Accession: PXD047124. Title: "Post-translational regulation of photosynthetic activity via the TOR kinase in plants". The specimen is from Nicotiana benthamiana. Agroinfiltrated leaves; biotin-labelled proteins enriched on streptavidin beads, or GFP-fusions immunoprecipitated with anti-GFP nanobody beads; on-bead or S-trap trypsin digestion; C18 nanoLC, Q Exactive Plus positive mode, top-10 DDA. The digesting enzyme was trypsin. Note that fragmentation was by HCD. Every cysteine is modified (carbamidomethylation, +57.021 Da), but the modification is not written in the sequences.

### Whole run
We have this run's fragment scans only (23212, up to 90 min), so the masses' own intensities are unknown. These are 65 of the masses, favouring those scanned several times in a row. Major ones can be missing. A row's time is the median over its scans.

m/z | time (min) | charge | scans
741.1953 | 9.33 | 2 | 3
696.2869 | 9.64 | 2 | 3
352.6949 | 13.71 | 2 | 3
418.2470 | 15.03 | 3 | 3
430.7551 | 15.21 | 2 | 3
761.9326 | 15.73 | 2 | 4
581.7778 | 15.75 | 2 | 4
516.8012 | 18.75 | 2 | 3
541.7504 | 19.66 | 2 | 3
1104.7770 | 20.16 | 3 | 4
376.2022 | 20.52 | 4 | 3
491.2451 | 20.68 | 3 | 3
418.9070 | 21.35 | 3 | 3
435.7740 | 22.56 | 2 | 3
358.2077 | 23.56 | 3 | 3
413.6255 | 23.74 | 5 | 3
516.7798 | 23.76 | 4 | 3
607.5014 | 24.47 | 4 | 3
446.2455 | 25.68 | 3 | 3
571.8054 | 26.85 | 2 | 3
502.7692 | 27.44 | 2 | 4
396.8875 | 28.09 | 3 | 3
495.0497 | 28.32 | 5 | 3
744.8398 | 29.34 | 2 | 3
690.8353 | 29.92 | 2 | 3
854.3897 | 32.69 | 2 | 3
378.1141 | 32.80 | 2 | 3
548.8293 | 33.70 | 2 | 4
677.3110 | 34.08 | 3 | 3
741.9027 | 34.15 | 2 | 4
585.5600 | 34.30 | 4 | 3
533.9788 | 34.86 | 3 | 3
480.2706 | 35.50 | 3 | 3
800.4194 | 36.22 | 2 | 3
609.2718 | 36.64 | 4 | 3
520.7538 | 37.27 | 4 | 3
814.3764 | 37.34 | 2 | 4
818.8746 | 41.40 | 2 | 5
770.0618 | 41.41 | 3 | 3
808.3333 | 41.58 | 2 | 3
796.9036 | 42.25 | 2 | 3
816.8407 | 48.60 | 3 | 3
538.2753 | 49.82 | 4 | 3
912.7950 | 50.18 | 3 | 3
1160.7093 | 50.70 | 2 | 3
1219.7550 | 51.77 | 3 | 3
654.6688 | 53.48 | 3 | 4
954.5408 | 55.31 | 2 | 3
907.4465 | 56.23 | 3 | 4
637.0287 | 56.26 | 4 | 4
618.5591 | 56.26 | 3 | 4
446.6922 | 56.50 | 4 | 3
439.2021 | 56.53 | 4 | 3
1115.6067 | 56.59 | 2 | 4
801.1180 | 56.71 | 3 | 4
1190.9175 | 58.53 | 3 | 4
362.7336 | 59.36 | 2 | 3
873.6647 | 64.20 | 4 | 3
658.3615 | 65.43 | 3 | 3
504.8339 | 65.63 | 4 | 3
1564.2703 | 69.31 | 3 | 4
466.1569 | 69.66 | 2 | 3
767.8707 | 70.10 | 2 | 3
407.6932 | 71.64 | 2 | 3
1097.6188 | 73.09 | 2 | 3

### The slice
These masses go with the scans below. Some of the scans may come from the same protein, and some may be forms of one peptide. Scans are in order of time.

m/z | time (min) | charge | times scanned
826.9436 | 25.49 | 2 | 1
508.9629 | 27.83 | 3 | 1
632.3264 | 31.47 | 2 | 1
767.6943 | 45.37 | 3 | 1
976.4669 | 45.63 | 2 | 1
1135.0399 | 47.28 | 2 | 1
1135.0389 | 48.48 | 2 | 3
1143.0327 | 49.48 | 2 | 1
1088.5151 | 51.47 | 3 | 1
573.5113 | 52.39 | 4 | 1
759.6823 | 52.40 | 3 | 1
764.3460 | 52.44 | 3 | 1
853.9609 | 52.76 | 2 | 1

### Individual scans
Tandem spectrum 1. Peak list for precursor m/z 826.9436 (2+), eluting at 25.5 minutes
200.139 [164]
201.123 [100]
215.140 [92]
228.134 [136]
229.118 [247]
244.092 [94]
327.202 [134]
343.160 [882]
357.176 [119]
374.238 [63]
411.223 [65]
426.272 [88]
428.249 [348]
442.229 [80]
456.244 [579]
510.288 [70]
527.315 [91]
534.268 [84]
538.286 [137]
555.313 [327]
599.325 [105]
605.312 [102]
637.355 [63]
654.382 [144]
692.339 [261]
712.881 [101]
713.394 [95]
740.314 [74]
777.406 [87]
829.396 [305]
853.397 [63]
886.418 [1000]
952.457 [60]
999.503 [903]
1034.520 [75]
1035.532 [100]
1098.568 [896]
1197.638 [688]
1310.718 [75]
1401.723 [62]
Assigned peaks: y4 at 374.24, y5 +C at 534.27, y6 +A at 605.31, y7 +S at 692.34, y8 +H at 829.40, y9 +G at 886.42, y10 +I at 999.50, y11 +V at 1098.57, y12 +V at 1197.64, y12^2+ at 599.33, y13 +I at 1310.72, y14^2+ +N at 712.88, y15^2+ +E at 777.41, b2 +VE at 229.12, b3 +N at 343.16, b4 +I at 456.24, b5 +V at 555.31, b6 +V at 654.38, b5-NH3 at 538.29, b6-NH3 at 637.36, a2 at 201.12, a4 at 428.25, a5 at 527.32, int. NI-CO at 200.14, int. NI at 228.13, int. EN at 244.09, int. NIV at 327.20, int. ENI at 357.18, int. NIVV at 426.27
Top candidate: VENIVVIGHSACGGIK
Confidence: confident, 99%
Alternative assignments: none
Source protein: Carbonic anhydrase, chloroplastic (P27141, Nicotiana tabacum)

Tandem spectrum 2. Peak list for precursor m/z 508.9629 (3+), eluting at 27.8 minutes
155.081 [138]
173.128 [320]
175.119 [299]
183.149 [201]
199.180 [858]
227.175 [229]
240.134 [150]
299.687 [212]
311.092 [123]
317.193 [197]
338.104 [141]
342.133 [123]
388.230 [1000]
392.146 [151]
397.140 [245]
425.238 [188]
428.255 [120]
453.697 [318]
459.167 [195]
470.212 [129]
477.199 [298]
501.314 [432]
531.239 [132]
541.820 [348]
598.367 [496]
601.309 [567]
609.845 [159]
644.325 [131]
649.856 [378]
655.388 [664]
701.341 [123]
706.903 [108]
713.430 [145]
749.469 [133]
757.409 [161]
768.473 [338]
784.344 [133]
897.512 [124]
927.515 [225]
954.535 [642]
Assigned peaks: y1 +R at 175.12, y3 +AA at 317.19, y4 +A at 388.23, y5 +I at 501.31, y6 +P at 598.37, y6^2+ at 299.69, y7 +G at 655.39, y8 +L at 768.47, y9 +E at 897.51, y10 +G at 954.54, y11^2+ +K at 541.82, y13^2+ +SE at 649.86, b2 +LL at 227.18, b7 at 757.41, b9 +LG at 927.52, b4-H2O at 425.24, a2 at 199.18, int. GP at 155.08
Top candidate: LLSEKGELGPIAAAR
Confidence: confident, 99%
Alternative assignments: none
Source protein: Carbonic anhydrase, chloroplastic (P27141, Nicotiana tabacum)

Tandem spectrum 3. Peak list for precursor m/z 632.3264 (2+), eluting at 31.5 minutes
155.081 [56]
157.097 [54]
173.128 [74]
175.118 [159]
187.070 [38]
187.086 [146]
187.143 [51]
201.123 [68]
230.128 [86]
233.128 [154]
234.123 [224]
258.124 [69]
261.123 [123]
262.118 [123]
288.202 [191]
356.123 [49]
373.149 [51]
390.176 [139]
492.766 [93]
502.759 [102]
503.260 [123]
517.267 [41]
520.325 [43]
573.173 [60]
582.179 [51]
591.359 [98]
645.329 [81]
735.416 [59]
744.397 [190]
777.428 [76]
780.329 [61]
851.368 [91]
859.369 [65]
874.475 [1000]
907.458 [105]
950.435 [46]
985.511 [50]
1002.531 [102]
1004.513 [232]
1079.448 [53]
Assigned peaks: y1 +R at 175.12, y4 +FVV at 520.33, y5 +A at 591.36, y7 +GE at 777.43, y8 +P at 874.48, y9 +Q at 1002.53, b2 +NF at 262.12, b3 +Q at 390.18, y9-NH3 at 985.51, y9-H2O^2+ at 492.77, b3-NH3 at 373.15, a2 at 234.12, int. PG at 155.08, int. GE at 187.07
Top candidate: NFQPGEAFVVR
Confidence: confident, 99%
Alternative assignments: none
Source protein: Carbonic anhydrase, chloroplastic (P27141, Nicotiana tabacum)

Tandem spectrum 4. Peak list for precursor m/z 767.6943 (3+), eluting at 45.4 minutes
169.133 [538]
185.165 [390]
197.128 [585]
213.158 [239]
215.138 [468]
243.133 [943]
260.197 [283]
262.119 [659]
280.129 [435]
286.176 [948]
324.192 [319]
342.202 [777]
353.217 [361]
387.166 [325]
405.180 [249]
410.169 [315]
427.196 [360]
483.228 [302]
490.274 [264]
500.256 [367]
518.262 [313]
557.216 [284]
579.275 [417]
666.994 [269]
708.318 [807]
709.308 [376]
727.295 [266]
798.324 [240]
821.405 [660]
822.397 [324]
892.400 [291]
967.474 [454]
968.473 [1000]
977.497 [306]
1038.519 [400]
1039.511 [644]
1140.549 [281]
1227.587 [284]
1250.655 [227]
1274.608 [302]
Assigned peaks: y4 at 579.28, y5 +E at 708.32, y6 +I at 821.41, y7 +F at 968.47, y8 +A at 1039.51, y9 +T at 1140.55, y10 +S at 1227.59, y16^2+ at 892.40, b4 at 405.18, b5 +L at 518.26, b4-H2O at 387.17, b5-H2O at 500.26, int. PADGSE at 557.22
Top candidate: GLM[Oxidation]SLPADGSESTAFIEDW[Dioxidation]VK
Confidence: tentative, 40%
Alternative assignments: none
Source protein: Carbonic anhydrase, chloroplastic (P27141, Nicotiana tabacum), if the peptide is right

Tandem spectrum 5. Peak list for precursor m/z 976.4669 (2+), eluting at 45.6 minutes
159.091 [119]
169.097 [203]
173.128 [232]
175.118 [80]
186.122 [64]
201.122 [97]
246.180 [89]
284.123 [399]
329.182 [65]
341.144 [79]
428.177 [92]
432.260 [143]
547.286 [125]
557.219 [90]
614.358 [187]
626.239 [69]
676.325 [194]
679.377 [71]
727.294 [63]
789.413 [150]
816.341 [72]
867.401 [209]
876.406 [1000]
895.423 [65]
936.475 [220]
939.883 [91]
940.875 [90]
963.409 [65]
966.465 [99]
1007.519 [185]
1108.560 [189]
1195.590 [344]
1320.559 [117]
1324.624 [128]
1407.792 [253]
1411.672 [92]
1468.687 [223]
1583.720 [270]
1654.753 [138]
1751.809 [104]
Assigned peaks: y2 +VK at 246.18, y3 +W at 432.26, y4 +D at 547.29, y5 +E at 676.33, y6 +I at 789.41, y7 +F at 936.48, y8 +A at 1007.52, y9 +T at 1108.56, y10 +S at 1195.59, y11 +E at 1324.62, y12 +S at 1411.67, y13 +G at 1468.69, y14 +D at 1583.72, y15 +A at 1654.75, y16 +P at 1751.81, y16^2+ at 876.41, b2 +SL at 201.12, y16-H2O^2+ at 867.40, a2 at 173.13, int. PA at 169.10, int. PAD at 284.12, int. PADG at 341.14, int. PADGS at 428.18, int. PADGSE at 557.22, immonium W at 159.09
Top candidate: SLPADGSESTAFIEDWVK
Confidence: confident, 99%
Alternative assignments: none
Source protein: Carbonic anhydrase, chloroplastic (P27141, Nicotiana tabacum)

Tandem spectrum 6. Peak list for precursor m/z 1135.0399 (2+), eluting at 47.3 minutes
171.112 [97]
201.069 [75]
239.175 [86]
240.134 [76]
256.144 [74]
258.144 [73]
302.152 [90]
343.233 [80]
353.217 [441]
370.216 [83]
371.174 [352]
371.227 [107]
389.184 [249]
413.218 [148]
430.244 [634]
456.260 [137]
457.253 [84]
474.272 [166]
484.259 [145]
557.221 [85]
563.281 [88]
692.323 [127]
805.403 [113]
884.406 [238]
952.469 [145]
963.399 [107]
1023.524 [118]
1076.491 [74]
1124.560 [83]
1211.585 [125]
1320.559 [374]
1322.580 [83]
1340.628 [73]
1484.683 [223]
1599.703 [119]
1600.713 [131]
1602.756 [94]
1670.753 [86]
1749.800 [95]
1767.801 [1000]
Assigned peaks: y4 at 563.28, y5 +E at 692.32, y6 +I at 805.40, y7 +F at 952.47, y8 +A at 1023.52, y9 +T at 1124.56, y10 +S at 1211.59, y11 +E at 1340.63, y13 +GS at 1484.68, y14 +D at 1599.70, y15 +A at 1670.75, y16 +P at 1767.80, y16^2+ at 884.41, b2 +GL at 171.11, b3 +M at 302.15, b4 +S at 389.18, y3-H2O at 430.24, y16-H2O at 1749.80, b4-H2O at 371.17, b5-H2O at 484.26, int. PADGSE at 557.22, y14 M+1 at 1600.71
Top candidate: GLMSLPADGSESTAFIEDW[Oxidation]VK
Confidence: leaning, 70%
Alternative assignments: none
Source protein: Carbonic anhydrase, chloroplastic (P27141, Nicotiana tabacum), if the peptide is right

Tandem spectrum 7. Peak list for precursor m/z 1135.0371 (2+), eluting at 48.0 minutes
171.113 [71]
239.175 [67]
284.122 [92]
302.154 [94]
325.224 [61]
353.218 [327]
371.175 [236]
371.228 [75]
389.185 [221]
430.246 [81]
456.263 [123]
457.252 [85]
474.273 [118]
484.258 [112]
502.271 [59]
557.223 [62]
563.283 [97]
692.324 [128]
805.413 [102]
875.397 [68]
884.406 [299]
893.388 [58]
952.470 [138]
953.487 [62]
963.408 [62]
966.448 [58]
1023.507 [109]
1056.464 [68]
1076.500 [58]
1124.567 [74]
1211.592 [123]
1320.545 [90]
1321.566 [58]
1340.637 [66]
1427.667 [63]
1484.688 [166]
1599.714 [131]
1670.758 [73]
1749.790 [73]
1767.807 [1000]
Assigned peaks: y4 at 563.28, y5 +E at 692.32, y6 +I at 805.41, y7 +F at 952.47, y8 +A at 1023.51, y9 +T at 1124.57, y10 +S at 1211.59, y11 +E at 1340.64, y12 +S at 1427.67, y13 +G at 1484.69, y14 +D at 1599.71, y15 +A at 1670.76, y16 +P at 1767.81, y16^2+ at 884.41, b2 +GL at 171.11, b3 +M at 302.15, b4 +S at 389.19, b5 +L at 502.27, y3-H2O at 430.25, y16-H2O at 1749.79, y16-H2O^2+ at 875.40, b4-H2O at 371.18, b5-H2O at 484.26, a5 at 474.27, int. PAD at 284.12, int. PADGSE at 557.22
Top candidate: GLMSLPADGSESTAFIEDW[Oxidation]VK
Confidence: leaning, 70%
Alternative assignments: none
Source protein: Carbonic anhydrase, chloroplastic (P27141, Nicotiana tabacum), if the peptide is right

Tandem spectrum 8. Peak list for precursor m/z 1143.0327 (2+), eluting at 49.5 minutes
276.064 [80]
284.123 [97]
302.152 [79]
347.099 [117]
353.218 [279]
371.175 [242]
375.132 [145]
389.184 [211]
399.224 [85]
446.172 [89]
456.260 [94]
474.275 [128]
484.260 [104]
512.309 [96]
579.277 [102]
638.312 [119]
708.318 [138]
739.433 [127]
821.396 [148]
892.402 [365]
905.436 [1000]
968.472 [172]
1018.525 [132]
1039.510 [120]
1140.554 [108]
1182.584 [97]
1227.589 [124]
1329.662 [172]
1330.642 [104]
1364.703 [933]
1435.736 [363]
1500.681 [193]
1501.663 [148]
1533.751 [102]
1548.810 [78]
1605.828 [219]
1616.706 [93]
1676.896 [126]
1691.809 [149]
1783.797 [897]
Assigned peaks: y4 at 579.28, y5 +E at 708.32, y6 +I at 821.40, y7 +F at 968.47, y8 +A at 1039.51, y9 +T at 1140.55, y10 +S at 1227.59, y13 +GSE at 1500.68, y16 +PAD at 1783.80, y16^2+ at 892.40, b3 +GLM at 302.15, b4 +S at 389.18, b4-H2O at 371.18, b5-H2O at 484.26, int. PAD at 284.12
Top candidate: GLMSLPADGSESTAFIEDW[Dioxidation]VK
Confidence: fairly confident, 85%
Alternative assignments: none
Source protein: Carbonic anhydrase, chloroplastic (P27141, Nicotiana tabacum)

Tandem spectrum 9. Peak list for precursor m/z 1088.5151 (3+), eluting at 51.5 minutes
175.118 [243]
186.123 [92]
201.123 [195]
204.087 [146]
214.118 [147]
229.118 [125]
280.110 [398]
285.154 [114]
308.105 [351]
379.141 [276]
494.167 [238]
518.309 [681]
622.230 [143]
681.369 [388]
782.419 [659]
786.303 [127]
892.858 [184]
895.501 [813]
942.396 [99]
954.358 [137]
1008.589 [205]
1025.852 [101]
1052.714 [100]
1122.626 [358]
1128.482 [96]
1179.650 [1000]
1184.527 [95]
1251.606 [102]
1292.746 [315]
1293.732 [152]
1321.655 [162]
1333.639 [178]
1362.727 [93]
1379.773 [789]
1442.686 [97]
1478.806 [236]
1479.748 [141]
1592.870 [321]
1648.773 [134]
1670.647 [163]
Assigned peaks: y1 +R at 175.12, y4 +PFV at 518.31, y5 +Y at 681.37, y6 +T at 782.42, y7 +L at 895.50, y8 +L at 1008.59, y9 +N at 1122.63, y10 +G at 1179.65, y11 +L at 1292.75, y12 +S at 1379.77, y14 +NV at 1592.87, y25^2+ at 1442.69, b2 +CF at 308.11, b3 +A at 379.14, b4 +D at 494.17, b5 +Q at 622.23, b8 +CTA at 954.36, b13^2+ at 786.30, b14 +V at 1670.65, b15^2+ +N at 892.86, b16^2+ +V at 942.40, b21^2+ at 1184.53, y12-NH3 at 1362.73, a2 at 280.11, int. VN-CO at 186.12, int. SL at 201.12, int. VN at 214.12, int. AVN at 285.15
Top candidate: CFADQCTACEKEAVNVSLGNLLTYPFVR isolated at M+1
Confidence: confident, 99%
Alternative assignments: none
Source protein: Carbonic anhydrase, chloroplastic (P27141, Nicotiana tabacum)

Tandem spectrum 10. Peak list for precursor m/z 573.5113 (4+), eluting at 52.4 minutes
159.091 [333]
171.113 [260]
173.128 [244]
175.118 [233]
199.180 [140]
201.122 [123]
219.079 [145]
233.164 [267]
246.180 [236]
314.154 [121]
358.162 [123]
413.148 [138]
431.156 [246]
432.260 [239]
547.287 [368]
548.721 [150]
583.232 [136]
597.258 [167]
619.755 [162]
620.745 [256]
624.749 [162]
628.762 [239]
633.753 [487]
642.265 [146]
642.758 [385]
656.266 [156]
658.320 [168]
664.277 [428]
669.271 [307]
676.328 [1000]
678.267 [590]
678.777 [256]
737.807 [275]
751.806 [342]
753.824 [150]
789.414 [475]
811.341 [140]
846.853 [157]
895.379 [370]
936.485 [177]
Against scan 5, the neutral mass is about 339.10 Da heavier. Recurring here: that scan's y2, y3, y4, y5, y6 and y7.
Assigned peaks: y2 +VK at 246.18, y3 +W at 432.26, y4 +D at 547.29, y5 +E at 676.33, y6 +I at 789.41, y7 +F at 936.49, y13^2+ at 753.82, y14^2+ +D at 811.34, y15^2+ +A at 846.85, y16^2+ +P at 895.38, b2 +GL at 171.11, y5-H2O at 658.32, int. IED at 358.16, int. EDW-H2O at 413.15, int. EDW at 431.16, immonium W at 159.09
Top candidate: GLMSLPADGSESTAFIEDWVK, carrying a calcium ion in place of two protons (+37.947 Da) at an undetermined site
Confidence: fairly confident, 90%
Alternative assignments: none
Source protein: Carbonic anhydrase, chloroplastic (P27141, Nicotiana tabacum)

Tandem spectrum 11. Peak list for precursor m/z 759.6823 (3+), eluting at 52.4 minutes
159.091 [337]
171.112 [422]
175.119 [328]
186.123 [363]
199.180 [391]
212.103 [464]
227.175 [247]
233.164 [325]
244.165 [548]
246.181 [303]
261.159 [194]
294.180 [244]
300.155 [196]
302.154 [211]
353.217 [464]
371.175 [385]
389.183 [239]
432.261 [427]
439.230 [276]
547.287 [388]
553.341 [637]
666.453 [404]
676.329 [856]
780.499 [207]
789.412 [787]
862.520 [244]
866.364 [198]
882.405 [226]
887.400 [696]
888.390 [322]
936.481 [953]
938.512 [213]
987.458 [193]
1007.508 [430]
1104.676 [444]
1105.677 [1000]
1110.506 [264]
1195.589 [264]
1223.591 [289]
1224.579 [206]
Relative to scan 8, the neutral mass is about 8.03 Da lighter. The peaks in common include scan 8's b3 and b4. Shifted by that mass, divided by the ion's charge: that scan's y16^2+ to 888.39.
Assigned peaks: y2 +VK at 246.18, y3 +W at 432.26, y4 +D at 547.29, y5 +E at 676.33, y6 +I at 789.41, y7 +F at 936.48, y10 +STA at 1195.59, y16^2+ at 888.39, y20^2+ at 1110.51, b2 +GL at 171.11, b3 +M at 302.15, b4 +S at 389.18, b9 at 866.36, b4-H2O at 371.18, int. FI-CO at 233.16, int. FI at 261.16, immonium W at 159.09
Top candidate: GLMSLPADGSESTAFIEDWVK, carrying an aluminium ion in place of three protons (+23.958 Da) at an undetermined site
Confidence: fairly confident, 90%
Alternative assignments: none
Source protein: Carbonic anhydrase, chloroplastic (P27141, Nicotiana tabacum)

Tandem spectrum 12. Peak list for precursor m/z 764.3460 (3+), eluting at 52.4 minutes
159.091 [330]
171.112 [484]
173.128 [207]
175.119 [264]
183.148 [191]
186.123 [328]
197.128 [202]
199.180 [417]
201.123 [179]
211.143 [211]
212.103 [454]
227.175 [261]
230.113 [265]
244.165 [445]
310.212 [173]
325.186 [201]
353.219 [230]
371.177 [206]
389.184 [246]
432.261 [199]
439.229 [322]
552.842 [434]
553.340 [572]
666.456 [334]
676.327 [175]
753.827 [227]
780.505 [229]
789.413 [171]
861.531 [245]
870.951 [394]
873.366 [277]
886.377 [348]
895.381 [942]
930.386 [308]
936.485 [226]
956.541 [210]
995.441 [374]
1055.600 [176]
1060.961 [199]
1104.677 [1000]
Assigned peaks: y3 +WVK at 432.26, y5 +ED at 676.33, y6 +I at 789.41, y7 +F at 936.49, y13^2+ at 753.83, y16^2+ +PAD at 895.38, y18^2+ +SL at 995.44, y19^2+ +M at 1060.96, b2 +GL at 171.11, b4 +MS at 389.18, y16-H2O^2+ at 886.38, b4-H2O at 371.18, immonium W at 159.09
Top candidate: GLMSLPADGSESTAFIEDWVK with a calcium ion in place of two protons (+37.947 Da) (unlocalised)
Confidence: tentative, 40%
Alternative assignments: none
Source protein: Carbonic anhydrase, chloroplastic (P27141, Nicotiana tabacum), if the peptide is right

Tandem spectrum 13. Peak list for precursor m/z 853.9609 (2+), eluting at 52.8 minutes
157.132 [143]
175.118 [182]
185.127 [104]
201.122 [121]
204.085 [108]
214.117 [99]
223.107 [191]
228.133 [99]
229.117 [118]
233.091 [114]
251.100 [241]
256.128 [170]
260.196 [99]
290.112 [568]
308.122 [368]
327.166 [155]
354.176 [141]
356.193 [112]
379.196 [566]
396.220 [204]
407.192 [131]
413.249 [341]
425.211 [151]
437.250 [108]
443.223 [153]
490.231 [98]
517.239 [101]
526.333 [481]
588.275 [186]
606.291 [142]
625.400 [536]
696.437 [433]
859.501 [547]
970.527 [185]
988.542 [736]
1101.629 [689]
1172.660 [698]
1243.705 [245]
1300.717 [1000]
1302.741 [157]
Assigned peaks: y2 +LK at 260.20, y3 +H[Oxidation] at 413.25, y4 +L at 526.33, y5 +V at 625.40, y6 +A at 696.44, y7 +Y at 859.50, y8 +E at 988.54, y9 +I at 1101.63, y10 +A at 1172.66, y11 +A at 1243.71, y12 +G at 1300.72, b2 +YS at 251.10, b3 +G at 308.12, b4 +V at 407.19, b7 +GAA at 606.29, y3-NH3 at 396.22, y8-H2O at 970.53, b2-H2O at 233.09, b3-H2O at 290.11, b6-H2O at 517.24, b7-H2O at 588.28, a2 at 223.11, a4 at 379.20, int. AI-CO at 157.13, int. AI at 185.13, int. GVG at 214.12, int. VGA at 228.13, int. AVLH[Oxidation] at 437.25
Top candidate: YSGVGAAIEYAVLH[Oxidation]LK
Confidence: fairly confident, 90%
Alternative assignments: none
Source protein: Carbonic anhydrase, chloroplastic (P27141, Nicotiana tabacum)

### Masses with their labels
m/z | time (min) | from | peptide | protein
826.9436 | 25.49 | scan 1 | VENIVVIGHSACGGIK | Carbonic anhydrase, chloroplastic (P27141)
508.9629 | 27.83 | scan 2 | LLSEKGELGPIAAAR | Carbonic anhydrase, chloroplastic (P27141)
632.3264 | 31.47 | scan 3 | NFQPGEAFVVR | Carbonic anhydrase, chloroplastic (P27141)
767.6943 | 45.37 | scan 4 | GLM[Oxidation]SLPADGSESTAFIEDW[Dioxidation]VK (only a guess) | Carbonic anhydrase, chloroplastic (P27141), if the peptide is right
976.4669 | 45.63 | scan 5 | SLPADGSESTAFIEDWVK | Carbonic anhydrase, chloroplastic (P27141)
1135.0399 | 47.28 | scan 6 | GLMSLPADGSESTAFIEDW[Oxidation]VK (uncertain) | Carbonic anhydrase, chloroplastic (P27141), if the peptide is right
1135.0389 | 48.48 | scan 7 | GLMSLPADGSESTAFIEDW[Oxidation]VK (uncertain) | Carbonic anhydrase, chloroplastic (P27141), if the peptide is right
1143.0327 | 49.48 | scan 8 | GLMSLPADGSESTAFIEDW[Dioxidation]VK | Carbonic anhydrase, chloroplastic (P27141)
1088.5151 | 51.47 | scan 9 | CFADQCTACEKEAVNVSLGNLLTYPFVR isolated at M+1 | Carbonic anhydrase, chloroplastic (P27141)
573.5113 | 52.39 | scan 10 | GLMSLPADGSESTAFIEDWVK plus a calcium ion in place of two protons (+37.947 Da), site not determined | Carbonic anhydrase, chloroplastic (P27141)
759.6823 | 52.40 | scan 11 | GLMSLPADGSESTAFIEDWVK and an aluminium ion in place of three protons (+23.958 Da), position not fixed by the fragments | Carbonic anhydrase, chloroplastic (P27141)
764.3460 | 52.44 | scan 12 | GLMSLPADGSESTAFIEDWVK plus a calcium ion in place of two protons (+37.947 Da), site not determined (only a guess) | Carbonic anhydrase, chloroplastic (P27141), if the peptide is right
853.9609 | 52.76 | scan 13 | YSGVGAAIEYAVLH[Oxidation]LK | Carbonic anhydrase, chloroplastic (P27141)

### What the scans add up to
- Scans 1, 2, 3, 5, 8, 9, 10, 11 and 13: 7 peptides of Carbonic anhydrase, chloroplastic (P27141, Nicotiana tabacum). These scans cover residues 80-94, 164-174, 188-240 and 257-284 of its 321 residues. Scans 4, 6, 7 and 12 may belong here too.